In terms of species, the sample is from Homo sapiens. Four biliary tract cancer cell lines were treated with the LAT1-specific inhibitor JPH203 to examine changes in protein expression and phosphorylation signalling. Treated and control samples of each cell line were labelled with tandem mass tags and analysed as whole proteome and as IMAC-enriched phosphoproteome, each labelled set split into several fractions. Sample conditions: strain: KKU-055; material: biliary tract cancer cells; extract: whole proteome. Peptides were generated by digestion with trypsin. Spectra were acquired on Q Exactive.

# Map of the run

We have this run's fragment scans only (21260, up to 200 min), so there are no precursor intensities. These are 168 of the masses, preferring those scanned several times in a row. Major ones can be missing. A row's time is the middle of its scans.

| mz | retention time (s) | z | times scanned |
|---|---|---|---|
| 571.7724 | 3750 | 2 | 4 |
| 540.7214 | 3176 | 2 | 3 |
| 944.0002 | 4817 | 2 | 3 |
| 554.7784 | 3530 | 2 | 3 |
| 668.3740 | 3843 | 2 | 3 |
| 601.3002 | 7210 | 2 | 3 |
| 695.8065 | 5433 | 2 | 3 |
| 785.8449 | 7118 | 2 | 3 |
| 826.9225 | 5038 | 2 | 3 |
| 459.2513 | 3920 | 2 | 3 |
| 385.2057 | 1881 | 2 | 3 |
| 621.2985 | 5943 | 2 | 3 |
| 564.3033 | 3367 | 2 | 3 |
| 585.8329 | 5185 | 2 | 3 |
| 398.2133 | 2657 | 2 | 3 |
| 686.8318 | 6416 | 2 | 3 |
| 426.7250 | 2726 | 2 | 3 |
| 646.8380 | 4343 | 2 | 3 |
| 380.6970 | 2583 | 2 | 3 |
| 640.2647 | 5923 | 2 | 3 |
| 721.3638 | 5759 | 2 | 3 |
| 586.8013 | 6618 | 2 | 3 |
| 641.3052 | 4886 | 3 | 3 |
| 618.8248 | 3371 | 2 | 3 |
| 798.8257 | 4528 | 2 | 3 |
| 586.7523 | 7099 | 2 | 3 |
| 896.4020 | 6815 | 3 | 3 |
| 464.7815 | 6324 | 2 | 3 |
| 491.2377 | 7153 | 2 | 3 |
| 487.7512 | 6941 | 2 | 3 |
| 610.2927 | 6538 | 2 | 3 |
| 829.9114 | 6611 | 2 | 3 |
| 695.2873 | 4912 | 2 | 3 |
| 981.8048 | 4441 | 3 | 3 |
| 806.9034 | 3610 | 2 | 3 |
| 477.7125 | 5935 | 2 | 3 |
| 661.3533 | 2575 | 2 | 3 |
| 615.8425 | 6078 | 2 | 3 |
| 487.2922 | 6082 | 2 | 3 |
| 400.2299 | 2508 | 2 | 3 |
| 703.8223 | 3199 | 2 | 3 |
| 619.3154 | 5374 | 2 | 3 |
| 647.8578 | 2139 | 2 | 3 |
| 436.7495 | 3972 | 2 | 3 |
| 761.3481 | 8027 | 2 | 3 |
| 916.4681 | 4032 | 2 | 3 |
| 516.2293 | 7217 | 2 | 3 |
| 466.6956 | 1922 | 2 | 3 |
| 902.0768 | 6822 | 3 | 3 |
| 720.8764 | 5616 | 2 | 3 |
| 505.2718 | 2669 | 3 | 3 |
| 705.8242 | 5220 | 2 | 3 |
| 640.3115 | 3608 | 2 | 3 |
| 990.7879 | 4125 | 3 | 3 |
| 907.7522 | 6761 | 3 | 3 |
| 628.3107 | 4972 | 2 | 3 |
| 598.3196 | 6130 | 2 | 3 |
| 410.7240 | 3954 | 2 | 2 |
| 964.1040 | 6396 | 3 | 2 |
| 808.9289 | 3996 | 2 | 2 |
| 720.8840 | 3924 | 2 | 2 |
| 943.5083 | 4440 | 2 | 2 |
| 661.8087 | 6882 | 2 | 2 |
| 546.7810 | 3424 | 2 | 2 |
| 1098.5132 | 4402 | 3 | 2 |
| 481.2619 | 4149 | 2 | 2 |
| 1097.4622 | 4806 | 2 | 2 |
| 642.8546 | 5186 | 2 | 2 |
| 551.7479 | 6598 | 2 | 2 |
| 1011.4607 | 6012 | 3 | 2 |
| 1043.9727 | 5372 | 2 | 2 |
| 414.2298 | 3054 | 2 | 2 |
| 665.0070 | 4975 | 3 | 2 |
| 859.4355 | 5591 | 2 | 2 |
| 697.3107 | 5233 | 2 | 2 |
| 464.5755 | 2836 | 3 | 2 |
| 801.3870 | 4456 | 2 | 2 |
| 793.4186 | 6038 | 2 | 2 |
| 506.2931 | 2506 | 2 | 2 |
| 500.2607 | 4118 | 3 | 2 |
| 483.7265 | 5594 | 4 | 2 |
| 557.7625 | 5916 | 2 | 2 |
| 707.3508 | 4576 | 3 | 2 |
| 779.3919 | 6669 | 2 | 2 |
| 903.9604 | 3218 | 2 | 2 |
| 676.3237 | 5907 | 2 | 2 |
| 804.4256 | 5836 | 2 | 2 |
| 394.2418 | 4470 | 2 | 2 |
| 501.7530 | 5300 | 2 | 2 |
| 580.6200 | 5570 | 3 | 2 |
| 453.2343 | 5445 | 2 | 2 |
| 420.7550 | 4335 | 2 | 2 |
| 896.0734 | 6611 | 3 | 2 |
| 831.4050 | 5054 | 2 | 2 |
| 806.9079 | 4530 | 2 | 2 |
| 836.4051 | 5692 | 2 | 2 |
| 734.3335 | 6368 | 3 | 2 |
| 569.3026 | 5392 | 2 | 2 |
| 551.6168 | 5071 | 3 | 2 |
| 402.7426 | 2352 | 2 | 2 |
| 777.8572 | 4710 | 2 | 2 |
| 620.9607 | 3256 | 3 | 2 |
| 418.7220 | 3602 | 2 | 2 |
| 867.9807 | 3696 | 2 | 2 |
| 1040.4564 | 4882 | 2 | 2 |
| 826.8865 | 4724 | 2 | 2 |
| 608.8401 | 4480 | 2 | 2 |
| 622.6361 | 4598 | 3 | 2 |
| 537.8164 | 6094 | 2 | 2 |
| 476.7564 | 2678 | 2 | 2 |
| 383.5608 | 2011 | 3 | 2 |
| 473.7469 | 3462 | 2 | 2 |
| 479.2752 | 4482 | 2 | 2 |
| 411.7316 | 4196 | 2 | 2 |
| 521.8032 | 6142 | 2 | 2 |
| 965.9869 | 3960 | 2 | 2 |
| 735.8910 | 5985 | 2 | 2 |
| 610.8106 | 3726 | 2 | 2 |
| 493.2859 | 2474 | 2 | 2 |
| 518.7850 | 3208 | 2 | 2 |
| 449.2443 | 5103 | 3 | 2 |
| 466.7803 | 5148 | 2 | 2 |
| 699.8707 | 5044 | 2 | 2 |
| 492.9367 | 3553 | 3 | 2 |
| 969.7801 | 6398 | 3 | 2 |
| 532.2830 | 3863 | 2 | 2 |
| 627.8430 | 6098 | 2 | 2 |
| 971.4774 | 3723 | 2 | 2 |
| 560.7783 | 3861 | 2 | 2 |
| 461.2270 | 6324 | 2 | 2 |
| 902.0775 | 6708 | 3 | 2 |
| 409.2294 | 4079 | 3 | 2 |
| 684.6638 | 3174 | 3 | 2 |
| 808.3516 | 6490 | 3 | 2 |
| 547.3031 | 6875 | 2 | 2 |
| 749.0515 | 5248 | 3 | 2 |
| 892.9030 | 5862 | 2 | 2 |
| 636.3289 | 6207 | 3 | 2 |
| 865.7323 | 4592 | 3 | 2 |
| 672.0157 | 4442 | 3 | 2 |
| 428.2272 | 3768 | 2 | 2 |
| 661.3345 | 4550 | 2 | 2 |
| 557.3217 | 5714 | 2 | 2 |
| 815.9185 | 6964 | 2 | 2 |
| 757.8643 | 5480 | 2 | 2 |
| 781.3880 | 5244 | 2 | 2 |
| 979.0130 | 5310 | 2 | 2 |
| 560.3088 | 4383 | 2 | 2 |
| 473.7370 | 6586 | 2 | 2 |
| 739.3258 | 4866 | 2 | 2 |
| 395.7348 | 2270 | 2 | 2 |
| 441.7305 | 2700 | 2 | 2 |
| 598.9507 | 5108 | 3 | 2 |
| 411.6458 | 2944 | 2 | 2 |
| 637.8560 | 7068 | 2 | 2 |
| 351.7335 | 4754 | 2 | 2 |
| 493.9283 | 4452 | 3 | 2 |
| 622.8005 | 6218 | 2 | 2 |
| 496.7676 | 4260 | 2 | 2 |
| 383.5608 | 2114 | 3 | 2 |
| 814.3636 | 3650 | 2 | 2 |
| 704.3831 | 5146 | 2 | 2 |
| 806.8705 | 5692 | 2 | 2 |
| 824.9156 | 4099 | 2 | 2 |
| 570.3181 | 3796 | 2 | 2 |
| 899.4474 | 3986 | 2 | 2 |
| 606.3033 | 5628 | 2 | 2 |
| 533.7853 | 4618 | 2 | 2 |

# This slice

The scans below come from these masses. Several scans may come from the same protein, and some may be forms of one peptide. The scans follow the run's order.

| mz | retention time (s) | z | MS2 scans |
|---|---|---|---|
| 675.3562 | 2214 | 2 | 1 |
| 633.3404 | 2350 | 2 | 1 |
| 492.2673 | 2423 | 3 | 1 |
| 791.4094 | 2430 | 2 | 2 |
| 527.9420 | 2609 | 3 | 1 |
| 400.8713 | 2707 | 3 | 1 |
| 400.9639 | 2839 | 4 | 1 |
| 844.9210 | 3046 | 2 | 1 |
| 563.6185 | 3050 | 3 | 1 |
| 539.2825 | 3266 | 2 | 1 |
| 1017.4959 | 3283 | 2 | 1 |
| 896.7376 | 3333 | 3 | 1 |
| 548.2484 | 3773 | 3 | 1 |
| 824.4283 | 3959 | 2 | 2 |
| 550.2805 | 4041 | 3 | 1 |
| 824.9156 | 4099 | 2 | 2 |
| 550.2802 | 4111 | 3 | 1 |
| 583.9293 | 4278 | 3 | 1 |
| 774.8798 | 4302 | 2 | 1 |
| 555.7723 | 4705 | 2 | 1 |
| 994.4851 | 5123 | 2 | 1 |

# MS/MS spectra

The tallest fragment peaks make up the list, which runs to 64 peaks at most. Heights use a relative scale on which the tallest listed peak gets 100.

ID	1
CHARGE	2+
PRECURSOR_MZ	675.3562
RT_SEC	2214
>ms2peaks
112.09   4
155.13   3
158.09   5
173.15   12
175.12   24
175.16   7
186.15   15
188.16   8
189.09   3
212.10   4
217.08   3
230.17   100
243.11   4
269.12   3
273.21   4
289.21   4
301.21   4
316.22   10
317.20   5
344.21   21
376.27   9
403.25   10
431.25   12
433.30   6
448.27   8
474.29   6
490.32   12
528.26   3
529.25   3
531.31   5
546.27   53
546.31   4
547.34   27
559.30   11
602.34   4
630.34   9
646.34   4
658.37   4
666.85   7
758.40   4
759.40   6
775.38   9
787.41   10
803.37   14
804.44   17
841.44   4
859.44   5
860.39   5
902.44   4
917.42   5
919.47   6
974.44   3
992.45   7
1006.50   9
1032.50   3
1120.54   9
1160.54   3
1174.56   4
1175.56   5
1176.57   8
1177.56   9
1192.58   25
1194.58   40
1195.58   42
Best match: [TMT6plex]-NSDQEGGGK[TMT6plex]
Confidence: near certain
Also possible: none in contention
Source protein: Serine/arginine repetitive matrix protein 1 (SRRM1, Q8IYB3)
Peaks accounted for:
376.27 → y1
433.30 → y2
490.32 → y3
547.34 → y4
804.44 → y6
919.47 → y7
1006.50 → y8
344.21 → b1
431.25 → b2
546.27 → b3
803.37 → b5
860.39 → b6
917.42 → b7
974.44 → b8
658.37 → y5-H2O
787.41 → y6-NH3
902.44 → y7-NH3
528.26 → b3-H2O
529.25 → b3-NH3
316.22 → a1
403.25 → a2
775.38 → a5
666.85 → precursor-NH3^2+
230.17 → cleaved tag

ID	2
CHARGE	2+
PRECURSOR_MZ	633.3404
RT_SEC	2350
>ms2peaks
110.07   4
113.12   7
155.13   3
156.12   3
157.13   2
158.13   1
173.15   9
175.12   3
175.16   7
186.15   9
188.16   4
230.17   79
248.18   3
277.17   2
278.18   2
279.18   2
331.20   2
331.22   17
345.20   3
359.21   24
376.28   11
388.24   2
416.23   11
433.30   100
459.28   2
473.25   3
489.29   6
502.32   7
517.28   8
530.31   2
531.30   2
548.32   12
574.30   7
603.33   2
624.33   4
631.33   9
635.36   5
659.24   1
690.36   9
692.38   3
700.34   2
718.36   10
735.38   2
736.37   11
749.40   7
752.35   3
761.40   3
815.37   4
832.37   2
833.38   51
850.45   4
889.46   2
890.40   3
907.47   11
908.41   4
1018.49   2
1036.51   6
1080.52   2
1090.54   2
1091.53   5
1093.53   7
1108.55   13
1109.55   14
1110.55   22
Best match: [TMT6plex]-EGTGGSN[Deamidated]GK[TMT6plex]
Confidence: near certain
Also possible: none in contention
Source protein: ATP-dependent RNA helicase DDX42 (DDX42, Q86XP3)
Peaks accounted for:
376.28 → y1
433.30 → y2
548.32 → y3
635.36 → y4
692.38 → y5
749.40 → y6
850.45 → y7
907.47 → y8
359.21 → b1
416.23 → b2
517.28 → b3
574.30 → b4
631.33 → b5
718.36 → b6
833.38 → b7
890.40 → b8
530.31 → y3-H2O
531.30 → y3-NH3
889.46 → y8-H2O
815.37 → b7-H2O
331.22 → a1
388.24 → a2
489.29 → a3
603.33 → a5
690.36 → a6
624.33 → precursor-H2O^2+
230.17 → cleaved tag

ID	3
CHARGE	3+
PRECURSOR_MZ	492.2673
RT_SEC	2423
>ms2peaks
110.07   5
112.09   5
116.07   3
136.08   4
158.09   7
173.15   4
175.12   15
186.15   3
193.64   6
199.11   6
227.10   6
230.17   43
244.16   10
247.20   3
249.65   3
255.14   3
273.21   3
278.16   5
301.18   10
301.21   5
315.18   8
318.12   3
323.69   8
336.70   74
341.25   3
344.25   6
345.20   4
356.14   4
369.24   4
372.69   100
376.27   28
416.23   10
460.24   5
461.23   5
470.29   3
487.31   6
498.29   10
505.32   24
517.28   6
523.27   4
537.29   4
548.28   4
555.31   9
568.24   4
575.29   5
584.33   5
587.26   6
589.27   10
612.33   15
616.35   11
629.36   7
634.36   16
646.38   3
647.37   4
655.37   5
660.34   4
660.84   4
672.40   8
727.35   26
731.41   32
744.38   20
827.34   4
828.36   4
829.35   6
Best match: [TMT6plex]-REGGDPEEK[TMT6plex]
Confidence: near certain
Also possible: none in contention
Source protein: Multiple myeloma tumor-associated protein 2 (MMTAG2, Q9BU76)
Peaks accounted for:
376.27 → y1
505.32 → y2
634.36 → y3
731.41 → y4
193.64 → b1^2+
629.36 → b4
315.18 → b4^2+
744.38 → b5
372.69 → b5^2+
487.31 → y2-H2O
616.35 → y3-H2O
498.29 → b2-NH3
249.65 → b2-NH3^2+
555.31 → b3-NH3
278.16 → b3-NH3^2+
612.33 → b4-NH3
727.35 → b5-NH3
199.11 → int PE-CO
227.10 → int PE
356.14 → int PEE
112.09 → Imm-R-NH3
230.17 → cleaved tag

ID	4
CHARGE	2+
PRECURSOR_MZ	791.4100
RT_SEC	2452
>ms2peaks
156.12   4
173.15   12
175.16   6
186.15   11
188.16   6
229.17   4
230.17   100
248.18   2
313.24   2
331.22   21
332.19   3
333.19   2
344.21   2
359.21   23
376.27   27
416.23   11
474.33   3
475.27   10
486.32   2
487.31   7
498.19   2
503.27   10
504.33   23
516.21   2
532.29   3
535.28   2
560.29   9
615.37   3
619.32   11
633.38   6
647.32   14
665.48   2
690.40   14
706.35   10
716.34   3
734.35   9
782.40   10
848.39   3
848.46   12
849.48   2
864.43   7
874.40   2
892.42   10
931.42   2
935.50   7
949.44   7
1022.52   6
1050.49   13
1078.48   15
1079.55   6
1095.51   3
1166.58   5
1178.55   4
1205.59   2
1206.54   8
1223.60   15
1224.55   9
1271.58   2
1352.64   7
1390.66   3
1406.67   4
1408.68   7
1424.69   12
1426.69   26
Best match: [TMT6plex]-EGSGSSGTGEQK[TMT6plex]
Confidence: near certain
Also possible: none in contention
Source protein: Stress-70 protein, mitochondrial (HSPA9, P38646)
Peaks accounted for:
376.27 → y1
504.33 → y2
633.38 → y3
690.40 → y4
848.46 → y6
935.50 → y7
1022.52 → y8
1079.55 → y9
1166.58 → y10
1223.60 → y11
359.21 → b1
416.23 → b2
503.27 → b3
560.29 → b4
647.32 → b5
734.35 → b6
892.42 → b8
949.44 → b9
1078.48 → b10
1206.54 → b11
486.32 → y2-H2O
487.31 → y2-NH3
615.37 → y3-H2O
1205.59 → y11-H2O
716.34 → b6-H2O
874.40 → b8-H2O
931.42 → b9-H2O
331.22 → a1
475.27 → a3
532.29 → a4
619.32 → a5
706.35 → a6
864.43 → a8
1050.49 → a10
1178.55 → a11
782.40 → precursor-H2O^2+
230.17 → cleaved tag

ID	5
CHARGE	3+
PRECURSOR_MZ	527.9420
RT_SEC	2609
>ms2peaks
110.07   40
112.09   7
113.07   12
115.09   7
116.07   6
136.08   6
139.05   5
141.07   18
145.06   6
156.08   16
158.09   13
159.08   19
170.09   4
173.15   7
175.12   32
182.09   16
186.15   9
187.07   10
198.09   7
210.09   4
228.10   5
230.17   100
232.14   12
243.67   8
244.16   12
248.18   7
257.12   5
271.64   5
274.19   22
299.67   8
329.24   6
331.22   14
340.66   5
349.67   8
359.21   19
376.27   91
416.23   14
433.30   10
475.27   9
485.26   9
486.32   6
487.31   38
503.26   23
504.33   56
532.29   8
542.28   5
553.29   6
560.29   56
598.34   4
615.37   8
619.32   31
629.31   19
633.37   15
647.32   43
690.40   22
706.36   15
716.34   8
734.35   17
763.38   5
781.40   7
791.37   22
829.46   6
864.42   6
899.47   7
Same neutral mass as scan 4, in a different charge state, but 3 min later. Recurring here: scan 4's b3, b4, b5, b6, y1, y2, y3 and y4.
Best match: [TMT6plex]-EGSGSSGTGEQK[TMT6plex]
Confidence: near certain
Also possible: none in contention
Source protein: Stress-70 protein, mitochondrial (HSPA9, P38646)
Peaks accounted for:
376.27 → y1
504.33 → y2
633.37 → y3
690.40 → y4
359.21 → b1
416.23 → b2
503.26 → b3
560.29 → b4
647.32 → b5
734.35 → b6
791.37 → b7
486.32 → y2-H2O
487.31 → y2-NH3
244.16 → y2-NH3^2+
615.37 → y3-H2O
485.26 → b3-H2O
542.28 → b4-H2O
629.31 → b5-H2O
716.34 → b6-H2O
331.22 → a1
475.27 → a3
532.29 → a4
619.32 → a5
706.36 → a6
763.38 → a7
141.07 → int GT-H2O
145.06 → int GS
159.08 → int GT
187.07 → int GE
230.17 → cleaved tag

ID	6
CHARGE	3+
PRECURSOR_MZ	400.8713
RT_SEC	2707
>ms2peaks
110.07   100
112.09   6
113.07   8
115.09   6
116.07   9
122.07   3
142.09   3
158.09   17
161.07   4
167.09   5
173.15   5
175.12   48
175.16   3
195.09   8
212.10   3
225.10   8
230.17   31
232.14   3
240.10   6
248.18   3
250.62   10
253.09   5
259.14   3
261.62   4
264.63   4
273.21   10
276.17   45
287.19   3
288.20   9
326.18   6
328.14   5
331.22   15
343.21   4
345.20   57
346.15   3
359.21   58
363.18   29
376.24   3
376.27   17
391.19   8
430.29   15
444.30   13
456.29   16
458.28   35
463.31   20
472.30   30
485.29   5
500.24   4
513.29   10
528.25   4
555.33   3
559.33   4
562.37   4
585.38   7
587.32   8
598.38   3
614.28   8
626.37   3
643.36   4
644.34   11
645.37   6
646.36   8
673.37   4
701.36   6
Best match: [TMT6plex]-DLEGGHGMR
Confidence: near certain
Also possible: none in contention
Source protein: Probable ATP-dependent RNA helicase DDX28 (DDX28, Q9NUL7)
Peaks accounted for:
175.12 → y1
363.18 → y3
500.24 → y4
250.62 → y4^2+
614.28 → y6
345.20 → b1
458.28 → b2
587.32 → b3
644.34 → b4
701.36 → b5
158.09 → y1-NH3
346.15 → y3-NH3
430.29 → a2
559.33 → a3
673.37 → a5
167.09 → int GH-CO
195.09 → int GH
110.07 → Imm-H
112.09 → Imm-R-NH3
230.17 → cleaved tag

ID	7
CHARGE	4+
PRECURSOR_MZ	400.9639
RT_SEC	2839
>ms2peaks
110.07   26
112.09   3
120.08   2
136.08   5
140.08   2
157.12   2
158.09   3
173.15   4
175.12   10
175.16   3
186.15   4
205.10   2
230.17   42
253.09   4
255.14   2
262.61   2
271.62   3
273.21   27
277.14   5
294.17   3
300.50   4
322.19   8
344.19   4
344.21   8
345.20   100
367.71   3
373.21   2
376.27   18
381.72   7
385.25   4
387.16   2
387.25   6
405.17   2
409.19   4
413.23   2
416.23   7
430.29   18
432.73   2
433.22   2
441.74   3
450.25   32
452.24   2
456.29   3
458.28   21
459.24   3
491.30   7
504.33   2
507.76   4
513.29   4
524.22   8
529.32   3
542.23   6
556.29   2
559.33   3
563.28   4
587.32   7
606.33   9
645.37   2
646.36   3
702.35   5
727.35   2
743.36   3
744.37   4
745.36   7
Best match: [TMT6plex]-DLEDHRDDK[TMT6plex]
Confidence: near certain
Also possible: none in contention
Source protein: Histone-lysine N-methyltransferase EZH2 (EZH2, Q15910)
Peaks accounted for:
376.27 → y1
491.30 → y2
606.33 → y3
381.72 → y4^2+
450.25 → y5^2+
300.50 → y5^3+
507.76 → y6^2+
345.20 → b1
458.28 → b2
587.32 → b3
702.35 → b4
409.19 → b8^3+
373.21 → y4-NH3^2+
441.74 → y5-NH3^2+
563.28 → y7-H2O^2+
430.29 → a2
559.33 → a3
253.09 → int DH
294.17 → int HR
387.16 → int RDD
524.22 → int DHRD
110.07 → Imm-H
112.09 → Imm-R-NH3
230.17 → cleaved tag

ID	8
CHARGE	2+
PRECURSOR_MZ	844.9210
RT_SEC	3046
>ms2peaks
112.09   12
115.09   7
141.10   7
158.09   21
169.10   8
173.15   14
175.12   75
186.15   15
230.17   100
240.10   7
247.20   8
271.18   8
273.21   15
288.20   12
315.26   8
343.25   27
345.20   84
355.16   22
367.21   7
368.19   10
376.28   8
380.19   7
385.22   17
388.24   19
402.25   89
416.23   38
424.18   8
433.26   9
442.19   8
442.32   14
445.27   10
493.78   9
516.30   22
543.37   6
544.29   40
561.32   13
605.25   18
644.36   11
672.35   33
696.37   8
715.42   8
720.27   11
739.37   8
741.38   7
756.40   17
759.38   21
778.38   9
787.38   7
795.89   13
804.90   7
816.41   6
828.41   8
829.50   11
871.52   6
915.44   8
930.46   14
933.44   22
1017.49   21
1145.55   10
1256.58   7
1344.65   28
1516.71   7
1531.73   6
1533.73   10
Best match: [TMT6plex]-DAQQSSSPAADNLR
Confidence: near certain
Also possible: none in contention
Source protein: Ubiquitin conjugation factor E4 A (UBE4A, Q14139)
Peaks accounted for:
175.12 → y1
288.20 → y2
402.25 → y3
756.40 → y7
930.46 → y9
1017.49 → y10
1145.55 → y11
1344.65 → y13
345.20 → b1
416.23 → b2
544.29 → b3
672.35 → b4
759.38 → b5
933.44 → b7
158.09 → y1-NH3
271.18 → y2-NH3
385.22 → y3-NH3
739.37 → y7-NH3
1256.58 → y12-NH3
828.41 → b6-H2O
915.44 → b7-H2O
388.24 → a2
516.30 → a3
644.36 → a4
141.10 → int PA-CO
169.10 → int PA
355.16 → int PAAD
112.09 → Imm-R-NH3
230.17 → cleaved tag

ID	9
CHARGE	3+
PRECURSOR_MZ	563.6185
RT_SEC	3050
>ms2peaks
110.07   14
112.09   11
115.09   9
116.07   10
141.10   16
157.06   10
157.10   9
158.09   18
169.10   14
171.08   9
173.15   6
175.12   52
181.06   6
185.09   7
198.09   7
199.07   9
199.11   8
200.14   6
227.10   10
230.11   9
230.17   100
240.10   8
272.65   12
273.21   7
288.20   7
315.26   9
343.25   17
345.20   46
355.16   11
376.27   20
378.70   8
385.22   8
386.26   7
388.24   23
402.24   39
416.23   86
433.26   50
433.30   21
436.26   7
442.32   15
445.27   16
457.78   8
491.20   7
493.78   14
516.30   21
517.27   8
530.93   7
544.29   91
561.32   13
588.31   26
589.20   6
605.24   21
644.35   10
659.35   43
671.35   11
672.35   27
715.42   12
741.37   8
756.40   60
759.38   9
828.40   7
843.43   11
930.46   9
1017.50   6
Same neutral mass as scan 8, at another charge and at about the same time. Shared peaks include that scan's b4, b5, y1, y2, y3, y7, y9 and y10.
Best match: [TMT6plex]-DAQQSSSPAADNLR
Confidence: near certain
Also possible: none in contention
Source protein: Ubiquitin conjugation factor E4 A (UBE4A, Q14139)
Peaks accounted for:
175.12 → y1
288.20 → y2
402.24 → y3
517.27 → y4
588.31 → y5
659.35 → y6
756.40 → y7
378.70 → y7^2+
843.43 → y8
930.46 → y9
1017.50 → y10
345.20 → b1
416.23 → b2
544.29 → b3
672.35 → b4
759.38 → b5
158.09 → y1-NH3
385.22 → y3-NH3
741.37 → b5-H2O
828.40 → b6-H2O
388.24 → a2
516.30 → a3
644.35 → a4
141.10 → int PA-CO
157.10 → int SP-CO
169.10 → int PA
185.09 → int SP
355.16 → int PAAD
112.09 → Imm-R-NH3
230.17 → cleaved tag

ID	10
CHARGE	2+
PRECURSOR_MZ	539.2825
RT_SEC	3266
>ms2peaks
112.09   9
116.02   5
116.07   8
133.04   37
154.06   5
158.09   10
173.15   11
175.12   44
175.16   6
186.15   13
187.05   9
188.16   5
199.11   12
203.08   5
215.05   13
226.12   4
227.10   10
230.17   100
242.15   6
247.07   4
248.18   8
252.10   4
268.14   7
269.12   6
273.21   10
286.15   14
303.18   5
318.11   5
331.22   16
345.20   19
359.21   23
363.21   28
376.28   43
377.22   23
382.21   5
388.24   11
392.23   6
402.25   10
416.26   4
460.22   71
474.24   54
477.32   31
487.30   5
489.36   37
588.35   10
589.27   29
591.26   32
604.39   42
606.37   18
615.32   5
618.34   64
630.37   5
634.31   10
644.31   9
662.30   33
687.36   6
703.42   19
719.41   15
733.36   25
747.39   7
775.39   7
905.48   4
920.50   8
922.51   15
Best match: [TMT6plex]-DN[Deamidated]MALQR
Confidence: near certain
Also possible: none in contention
Source protein: Stress-70 protein, mitochondrial (HSPA9, P38646)
Peaks accounted for:
175.12 → y1
303.18 → y2
416.26 → y3
487.30 → y4
618.34 → y5
733.36 → y6
345.20 → b1
460.22 → b2
591.26 → b3
662.30 → b4
775.39 → b5
158.09 → y1-NH3
286.15 → y2-NH3
634.31 → a4
747.39 → a5
318.11 → int N[Deamidated]MA
112.09 → Imm-R-NH3
230.17 → cleaved tag

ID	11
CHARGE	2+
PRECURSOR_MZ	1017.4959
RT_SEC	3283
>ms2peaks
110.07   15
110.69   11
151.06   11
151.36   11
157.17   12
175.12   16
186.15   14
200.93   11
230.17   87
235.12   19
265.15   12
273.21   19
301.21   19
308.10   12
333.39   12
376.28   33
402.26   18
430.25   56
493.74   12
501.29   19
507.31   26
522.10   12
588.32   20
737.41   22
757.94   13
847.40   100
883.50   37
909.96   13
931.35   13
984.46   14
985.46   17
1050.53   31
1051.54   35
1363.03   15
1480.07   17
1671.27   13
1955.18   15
Best match: [TMT6plex]-AEASSGDHPTDTEMK[TMT6plex]
Confidence: near certain
Also possible: none in contention
Source protein: Peptidyl-prolyl cis-trans isomerase FKBP4 (FKBP4, Q02790)
Peaks accounted for:
376.28 → y1
507.31 → y2
737.41 → y4
1050.53 → y7
301.21 → b1
430.25 → b2
501.29 → b3
588.32 → b4
847.40 → b7
984.46 → b8
273.21 → a1
402.26 → a2
235.12 → int HP
110.07 → Imm-H
230.17 → cleaved tag
985.46 → b8 isotope
1051.54 → y7 isotope

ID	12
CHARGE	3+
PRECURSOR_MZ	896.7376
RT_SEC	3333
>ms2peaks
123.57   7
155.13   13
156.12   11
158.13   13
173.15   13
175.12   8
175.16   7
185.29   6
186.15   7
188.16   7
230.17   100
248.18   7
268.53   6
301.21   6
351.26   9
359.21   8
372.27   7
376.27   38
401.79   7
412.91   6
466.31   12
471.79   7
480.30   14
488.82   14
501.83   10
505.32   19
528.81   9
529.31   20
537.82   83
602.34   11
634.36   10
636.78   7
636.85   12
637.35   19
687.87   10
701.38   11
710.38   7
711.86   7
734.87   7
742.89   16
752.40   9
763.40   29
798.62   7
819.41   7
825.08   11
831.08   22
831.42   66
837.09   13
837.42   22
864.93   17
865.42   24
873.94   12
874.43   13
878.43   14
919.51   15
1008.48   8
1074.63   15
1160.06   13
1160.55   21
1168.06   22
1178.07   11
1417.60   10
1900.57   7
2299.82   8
Best match: unassigned

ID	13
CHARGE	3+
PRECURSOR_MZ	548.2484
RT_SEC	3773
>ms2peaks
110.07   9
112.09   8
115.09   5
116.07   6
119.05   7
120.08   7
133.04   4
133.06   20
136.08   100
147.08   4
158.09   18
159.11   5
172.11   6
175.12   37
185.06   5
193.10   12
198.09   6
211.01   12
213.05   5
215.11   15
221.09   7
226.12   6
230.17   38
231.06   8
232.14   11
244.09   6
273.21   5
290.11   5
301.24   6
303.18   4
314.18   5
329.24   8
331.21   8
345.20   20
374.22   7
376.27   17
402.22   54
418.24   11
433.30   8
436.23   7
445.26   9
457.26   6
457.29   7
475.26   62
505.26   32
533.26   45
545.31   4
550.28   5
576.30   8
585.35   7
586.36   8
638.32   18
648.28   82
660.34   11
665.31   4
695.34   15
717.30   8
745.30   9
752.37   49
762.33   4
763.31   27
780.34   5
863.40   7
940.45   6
Best match: [TMT6plex]-DGMDN[Deamidated]QGGYGSVGR
Confidence: very likely
Also possible: none in contention
Source protein: Heterogeneous nuclear ribonucleoprotein H3 (HNRNPH3, P31942)
Peaks accounted for:
175.12 → y1
232.14 → y2
331.21 → y3
418.24 → y4
475.26 → y5
638.32 → y6
695.34 → y7
752.37 → y8
345.20 → b1
402.22 → b2
533.26 → b3
648.28 → b4
763.31 → b5
158.09 → y1-NH3
215.11 → y2-NH3
314.18 → y3-NH3
863.40 → y9-NH3
745.30 → b5-H2O
374.22 → a2
505.26 → a3
193.10 → int GY-CO
221.09 → int GY
231.06 → int DN[Deamidated]
244.09 → int N[Deamidated]Q
112.09 → Imm-R-NH3
136.08 → Imm-Y
230.17 → cleaved tag

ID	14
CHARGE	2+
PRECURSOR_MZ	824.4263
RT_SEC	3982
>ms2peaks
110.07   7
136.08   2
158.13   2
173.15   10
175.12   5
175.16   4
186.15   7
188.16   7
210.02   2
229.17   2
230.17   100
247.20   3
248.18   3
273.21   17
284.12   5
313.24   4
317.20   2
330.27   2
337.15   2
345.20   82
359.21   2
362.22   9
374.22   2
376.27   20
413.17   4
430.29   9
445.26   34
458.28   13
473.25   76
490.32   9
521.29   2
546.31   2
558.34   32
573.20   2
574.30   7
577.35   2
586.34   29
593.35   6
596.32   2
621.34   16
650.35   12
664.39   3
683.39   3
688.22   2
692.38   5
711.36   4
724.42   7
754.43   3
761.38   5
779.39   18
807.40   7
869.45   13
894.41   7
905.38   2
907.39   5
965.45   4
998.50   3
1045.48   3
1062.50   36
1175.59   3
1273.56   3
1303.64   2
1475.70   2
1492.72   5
Best match: [TMT6plex]-DQLPADEC[Carbamidomethyl]NK[TMT6plex]
Confidence: near certain
Also possible: none in contention
Source protein: Stress-70 protein, mitochondrial (HSPA9, P38646)
Peaks accounted for:
376.27 → y1
490.32 → y2
650.35 → y3
779.39 → y4
894.41 → y5
965.45 → y6
1062.50 → y7
1175.59 → y8
1303.64 → y9
345.20 → b1
473.25 → b2
586.34 → b3
683.39 → b4
754.43 → b5
869.45 → b6
998.50 → b7
761.38 → y4-H2O
1045.48 → y7-NH3
317.20 → a1
445.26 → a2
558.34 → a3
284.12 → int PAD
413.17 → int PADE
573.20 → int PADEC[Carbamidomethyl]
230.17 → cleaved tag

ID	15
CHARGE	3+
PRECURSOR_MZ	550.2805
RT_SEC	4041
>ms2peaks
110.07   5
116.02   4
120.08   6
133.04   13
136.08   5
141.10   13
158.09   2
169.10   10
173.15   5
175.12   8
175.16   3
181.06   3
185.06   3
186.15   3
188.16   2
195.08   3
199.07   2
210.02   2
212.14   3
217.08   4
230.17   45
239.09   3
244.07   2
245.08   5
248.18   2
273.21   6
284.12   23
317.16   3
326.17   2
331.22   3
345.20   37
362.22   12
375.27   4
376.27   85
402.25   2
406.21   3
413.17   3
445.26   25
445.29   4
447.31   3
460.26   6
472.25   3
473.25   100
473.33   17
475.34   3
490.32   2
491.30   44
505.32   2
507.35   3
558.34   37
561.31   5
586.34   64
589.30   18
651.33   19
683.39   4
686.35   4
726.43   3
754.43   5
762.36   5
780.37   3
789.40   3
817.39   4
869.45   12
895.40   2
Relative to scan 14, this peptide measures about 0.98 Da heavier. Shared peaks include that scan's b1, b2, b3, b4, b5, b6 and y1. Moved by the same mass: scan 14's y2 to 491.30, y3 to 651.33, y4 to 780.37, y5 to 895.40.
Best match: [TMT6plex]-DQLPADEC[Carbamidomethyl]N[Deamidated]K[TMT6plex]
Confidence: near certain
Also possible: none in contention
Source protein: Stress-70 protein, mitochondrial (HSPA9, P38646)
Peaks accounted for:
376.27 → y1
491.30 → y2
651.33 → y3
326.17 → y3^2+
780.37 → y4
895.40 → y5
345.20 → b1
473.25 → b2
586.34 → b3
683.39 → b4
754.43 → b5
869.45 → b6
762.36 → y4-H2O
445.26 → a2
558.34 → a3
726.43 → a5
141.10 → int PA-CO
169.10 → int PA
217.08 → int DE-CO
245.08 → int DE
284.12 → int PAD
413.17 → int PADE
133.04 → Imm-C(cam)
230.17 → cleaved tag

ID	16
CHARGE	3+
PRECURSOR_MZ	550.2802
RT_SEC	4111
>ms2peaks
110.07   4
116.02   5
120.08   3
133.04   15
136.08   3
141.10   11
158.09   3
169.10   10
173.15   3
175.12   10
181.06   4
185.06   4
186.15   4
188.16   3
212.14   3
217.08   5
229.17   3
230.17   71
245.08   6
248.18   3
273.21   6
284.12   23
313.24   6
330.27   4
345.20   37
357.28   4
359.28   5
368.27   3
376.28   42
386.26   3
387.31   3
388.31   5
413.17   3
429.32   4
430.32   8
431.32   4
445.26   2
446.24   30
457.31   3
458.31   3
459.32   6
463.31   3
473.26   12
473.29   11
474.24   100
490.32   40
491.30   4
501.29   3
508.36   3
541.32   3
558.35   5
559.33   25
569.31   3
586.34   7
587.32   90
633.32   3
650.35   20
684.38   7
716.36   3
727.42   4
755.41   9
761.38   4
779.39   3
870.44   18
Compared with scan 14, this peptide measures about 0.98 Da heavier. The peaks in common include that scan's b1, y1, y2, y3 and y4. Shifted by that mass: that scan's b2 to 474.24, b3 to 587.32, b4 to 684.38, b5 to 755.41, b6 to 870.44.
Best match: [TMT6plex]-DQ[Deamidated]LPADEC[Carbamidomethyl]NK[TMT6plex]
Confidence: near certain
Also possible: none in contention
Source protein: Stress-70 protein, mitochondrial (HSPA9, P38646)
Peaks accounted for:
376.28 → y1
490.32 → y2
650.35 → y3
779.39 → y4
345.20 → b1
474.24 → b2
587.32 → b3
684.38 → b4
755.41 → b5
870.44 → b6
473.29 → y2-NH3
633.32 → y3-NH3
761.38 → y4-H2O
569.31 → b3-H2O
446.24 → a2
559.33 → a3
727.42 → a5
141.10 → int PA-CO
169.10 → int PA
217.08 → int DE-CO
245.08 → int DE
284.12 → int PAD
413.17 → int PADE
133.04 → Imm-C(cam)
230.17 → cleaved tag

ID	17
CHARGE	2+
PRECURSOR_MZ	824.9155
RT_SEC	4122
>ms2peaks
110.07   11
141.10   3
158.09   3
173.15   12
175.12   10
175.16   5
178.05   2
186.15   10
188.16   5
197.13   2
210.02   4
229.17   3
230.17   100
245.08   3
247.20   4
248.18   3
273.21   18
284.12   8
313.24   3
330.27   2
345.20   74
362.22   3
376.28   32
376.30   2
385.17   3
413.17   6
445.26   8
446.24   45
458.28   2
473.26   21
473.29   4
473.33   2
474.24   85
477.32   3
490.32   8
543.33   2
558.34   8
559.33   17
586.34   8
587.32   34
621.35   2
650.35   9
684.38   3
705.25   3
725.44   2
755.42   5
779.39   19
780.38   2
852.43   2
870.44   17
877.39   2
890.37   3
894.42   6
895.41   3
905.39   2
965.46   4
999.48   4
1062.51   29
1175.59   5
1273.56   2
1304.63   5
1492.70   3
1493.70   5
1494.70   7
Same neutral mass as scan 16, at another charge and at about the same time. The peaks in common include scan 16's b3, b4, b5, b6, y1, y2, y3 and y4.
Best match: [TMT6plex]-DQ[Deamidated]LPADEC[Carbamidomethyl]NK[TMT6plex]
Confidence: near certain
Also possible: none in contention
Source protein: Stress-70 protein, mitochondrial (HSPA9, P38646)
Peaks accounted for:
376.28 → y1
490.32 → y2
650.35 → y3
779.39 → y4
894.42 → y5
965.46 → y6
1062.51 → y7
1175.59 → y8
1304.63 → y9
345.20 → b1
474.24 → b2
587.32 → b3
684.38 → b4
755.42 → b5
870.44 → b6
999.48 → b7
1273.56 → b9
473.29 → y2-NH3
877.39 → y5-NH3
852.43 → b6-H2O
446.24 → a2
559.33 → a3
245.08 → int DE
284.12 → int PAD
413.17 → int PADE
230.17 → cleaved tag

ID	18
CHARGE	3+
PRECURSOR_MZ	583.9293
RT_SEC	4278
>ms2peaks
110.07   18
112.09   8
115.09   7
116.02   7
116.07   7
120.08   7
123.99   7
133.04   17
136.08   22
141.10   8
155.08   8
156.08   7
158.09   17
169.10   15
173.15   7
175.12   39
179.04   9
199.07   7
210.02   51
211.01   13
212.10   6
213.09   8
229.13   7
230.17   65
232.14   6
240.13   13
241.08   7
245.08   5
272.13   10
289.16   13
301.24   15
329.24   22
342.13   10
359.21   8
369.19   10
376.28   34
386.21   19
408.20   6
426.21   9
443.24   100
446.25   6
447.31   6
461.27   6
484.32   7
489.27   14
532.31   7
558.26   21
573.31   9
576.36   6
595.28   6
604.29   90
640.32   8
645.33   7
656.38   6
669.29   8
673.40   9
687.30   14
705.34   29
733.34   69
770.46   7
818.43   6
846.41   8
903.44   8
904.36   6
Best match: [TMT6plex]-VC[Carbamidomethyl]DELGC[Carbamidomethyl]EN[Deamidated]GPGGR
Confidence: near certain
Also possible: none in contention
Source protein: ATP-dependent RNA helicase DHX29 (DHX29, Q7Z478)
Peaks accounted for:
175.12 → y1
232.14 → y2
289.16 → y3
386.21 → y4
443.24 → y5
558.26 → y6
687.30 → y7
904.36 → y9
329.24 → b1
489.27 → b2
604.29 → b3
733.34 → b4
846.41 → b5
903.44 → b6
158.09 → y1-NH3
272.13 → y3-NH3
369.19 → y4-NH3
426.21 → y5-NH3
669.29 → y7-H2O
301.24 → a1
461.27 → a2
705.34 → a4
818.43 → a5
155.08 → int GP
212.10 → int GPG
245.08 → int DE
112.09 → Imm-R-NH3
133.04 → Imm-C(cam)
230.17 → cleaved tag

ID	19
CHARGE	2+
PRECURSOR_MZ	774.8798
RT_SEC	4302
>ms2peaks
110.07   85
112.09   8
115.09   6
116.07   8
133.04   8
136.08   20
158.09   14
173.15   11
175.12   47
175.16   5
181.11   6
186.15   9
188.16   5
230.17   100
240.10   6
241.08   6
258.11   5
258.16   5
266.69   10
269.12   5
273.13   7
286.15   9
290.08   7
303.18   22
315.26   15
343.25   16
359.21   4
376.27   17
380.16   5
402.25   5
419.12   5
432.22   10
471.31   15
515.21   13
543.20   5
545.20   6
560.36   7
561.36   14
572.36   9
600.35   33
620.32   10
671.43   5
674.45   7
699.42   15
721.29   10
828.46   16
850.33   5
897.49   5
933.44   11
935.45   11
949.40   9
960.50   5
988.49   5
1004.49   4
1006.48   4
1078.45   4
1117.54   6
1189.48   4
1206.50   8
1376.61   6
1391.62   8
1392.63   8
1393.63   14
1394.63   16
Best match: [TMT6plex]-LQEVEC[Carbamidomethyl]EEQR
Confidence: near certain
Also possible: none in contention
Source protein: Sorting nexin-1 (SNX1, Q13596)
Peaks accounted for:
175.12 → y1
303.18 → y2
432.22 → y3
721.29 → y5
850.33 → y6
949.40 → y7
1078.45 → y8
1206.50 → y9
343.25 → b1
471.31 → b2
600.35 → b3
699.42 → b4
828.46 → b5
988.49 → b6
1117.54 → b7
158.09 → y1-NH3
286.15 → y2-NH3
1189.48 → y9-NH3
315.26 → a1
572.36 → a3
671.43 → a4
960.50 → a6
419.12 → int EC[Carbamidomethyl]E
112.09 → Imm-R-NH3
133.04 → Imm-C(cam)
230.17 → cleaved tag

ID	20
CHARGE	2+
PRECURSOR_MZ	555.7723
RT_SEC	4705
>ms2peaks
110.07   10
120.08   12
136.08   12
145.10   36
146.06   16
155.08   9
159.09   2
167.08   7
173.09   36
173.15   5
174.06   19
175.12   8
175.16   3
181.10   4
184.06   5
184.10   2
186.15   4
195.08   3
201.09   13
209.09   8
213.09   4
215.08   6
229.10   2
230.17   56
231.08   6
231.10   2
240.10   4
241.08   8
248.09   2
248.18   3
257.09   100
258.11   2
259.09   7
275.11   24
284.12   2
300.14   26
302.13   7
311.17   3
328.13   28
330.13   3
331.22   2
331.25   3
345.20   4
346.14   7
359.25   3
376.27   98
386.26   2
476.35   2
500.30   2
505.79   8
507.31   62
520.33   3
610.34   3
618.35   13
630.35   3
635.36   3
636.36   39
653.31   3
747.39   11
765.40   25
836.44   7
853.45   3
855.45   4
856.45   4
Best match: [Acetyl]-MTAEEMK[TMT6plex]
Confidence: near certain
Also possible: none in contention
Source protein: Peptidyl-prolyl cis-trans isomerase FKBP4 (FKBP4, Q02790)
Peaks accounted for:
376.27 → y1
507.31 → y2
636.36 → y3
765.40 → y4
836.44 → y5
174.06 → b1
275.11 → b2
346.14 → b3
359.25 → y1-NH3
618.35 → y3-H2O
747.39 → y4-H2O
257.09 → b2-H2O
328.13 → b3-H2O
146.06 → a1
145.10 → int TA-CO
155.08 → int TA-H2O
173.09 → int TA
201.09 → int AE
231.10 → int EE-CO
241.08 → int EE-H2O
259.09 → int EE
284.12 → int TAE-H2O
302.13 → int TAE
330.13 → int AEE
230.17 → cleaved tag

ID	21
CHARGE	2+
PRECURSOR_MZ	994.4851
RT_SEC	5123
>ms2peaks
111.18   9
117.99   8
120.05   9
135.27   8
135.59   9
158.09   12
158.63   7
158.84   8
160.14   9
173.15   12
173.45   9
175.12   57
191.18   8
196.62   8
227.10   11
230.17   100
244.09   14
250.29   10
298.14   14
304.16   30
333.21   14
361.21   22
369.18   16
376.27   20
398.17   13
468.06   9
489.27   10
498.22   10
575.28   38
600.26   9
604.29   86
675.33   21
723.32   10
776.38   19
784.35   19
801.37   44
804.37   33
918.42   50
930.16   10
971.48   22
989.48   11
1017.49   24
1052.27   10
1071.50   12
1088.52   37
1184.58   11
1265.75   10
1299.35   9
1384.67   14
Best match: [TMT6plex]-MQDAENVAVPEAAEER
Confidence: near certain
Also possible: none in contention
Source protein: Eukaryotic translation initiation factor 3 subunit B (EIF3B, P55884)
Peaks accounted for:
175.12 → y1
304.16 → y2
575.28 → y5
801.37 → y7
971.48 → y9
1184.58 → y11
1384.67 → y13
361.21 → b1
489.27 → b2
604.29 → b3
675.33 → b4
804.37 → b5
918.42 → b6
1017.49 → b7
1088.52 → b8
158.09 → y1-NH3
784.35 → y7-NH3
1071.50 → b8-NH3
333.21 → a1
776.38 → a5
989.48 → a7
227.10 → int PE
244.09 → int QD
298.14 → int PEA
369.18 → int PEAA
498.22 → int PEAAE
230.17 → cleaved tag

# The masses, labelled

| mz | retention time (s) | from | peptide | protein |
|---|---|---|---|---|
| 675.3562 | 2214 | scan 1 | [TMT6plex]-NSDQEGGGK[TMT6plex] | SRRM1 |
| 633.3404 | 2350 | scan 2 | [TMT6plex]-EGTGGSN[Deamidated]GK[TMT6plex] | DDX42 |
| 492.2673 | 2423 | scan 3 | [TMT6plex]-REGGDPEEK[TMT6plex] | MMTAG2 |
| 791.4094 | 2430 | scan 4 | [TMT6plex]-EGSGSSGTGEQK[TMT6plex] | HSPA9 |
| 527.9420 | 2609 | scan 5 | [TMT6plex]-EGSGSSGTGEQK[TMT6plex] | HSPA9 |
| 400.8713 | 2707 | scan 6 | [TMT6plex]-DLEGGHGMR | DDX28 |
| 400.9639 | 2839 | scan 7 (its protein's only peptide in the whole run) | [TMT6plex]-DLEDHRDDK[TMT6plex] | EZH2 (rests on one peptide) |
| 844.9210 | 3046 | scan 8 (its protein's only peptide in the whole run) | [TMT6plex]-DAQQSSSPAADNLR | UBE4A (rests on one peptide) |
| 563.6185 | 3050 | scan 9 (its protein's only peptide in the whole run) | [TMT6plex]-DAQQSSSPAADNLR | UBE4A (rests on one peptide) |
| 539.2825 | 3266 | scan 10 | [TMT6plex]-DN[Deamidated]MALQR | HSPA9 |
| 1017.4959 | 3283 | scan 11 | [TMT6plex]-AEASSGDHPTDTEMK[TMT6plex] | FKBP4 |
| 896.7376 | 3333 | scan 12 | not assigned | - |
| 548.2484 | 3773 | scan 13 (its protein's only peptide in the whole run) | [TMT6plex]-DGMDN[Deamidated]QGGYGSVGR | HNRNPH3 (rests on one peptide) |
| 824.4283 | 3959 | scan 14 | [TMT6plex]-DQLPADEC[Carbamidomethyl]NK[TMT6plex] | HSPA9 |
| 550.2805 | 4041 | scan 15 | [TMT6plex]-DQLPADEC[Carbamidomethyl]N[Deamidated]K[TMT6plex] | HSPA9 |
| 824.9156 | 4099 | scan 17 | [TMT6plex]-DQ[Deamidated]LPADEC[Carbamidomethyl]NK[TMT6plex] | HSPA9 |
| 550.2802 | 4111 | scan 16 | [TMT6plex]-DQ[Deamidated]LPADEC[Carbamidomethyl]NK[TMT6plex] | HSPA9 |
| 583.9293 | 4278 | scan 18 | [TMT6plex]-VC[Carbamidomethyl]DELGC[Carbamidomethyl]EN[Deamidated]GPGGR | DHX29 |
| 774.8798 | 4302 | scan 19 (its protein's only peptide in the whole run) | [TMT6plex]-LQEVEC[Carbamidomethyl]EEQR | SNX1 (rests on one peptide) |
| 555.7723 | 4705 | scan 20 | [Acetyl]-MTAEEMK[TMT6plex] | FKBP4 |
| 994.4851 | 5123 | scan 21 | [TMT6plex]-MQDAENVAVPEAAEER | EIF3B |

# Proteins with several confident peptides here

- Scans 4, 5, 10, 14, 15, 16 and 17: 3 peptides of Stress-70 protein, mitochondrial (HSPA9, P38646). These scans cover residues 301-307, 601-610 and 660-671 of its 679 residues.
- Scans 11 and 20: 2 peptides of Peptidyl-prolyl cis-trans isomerase FKBP4 (FKBP4, Q02790). These scans cover residues 1-7 and 427-441 of its 459 residues.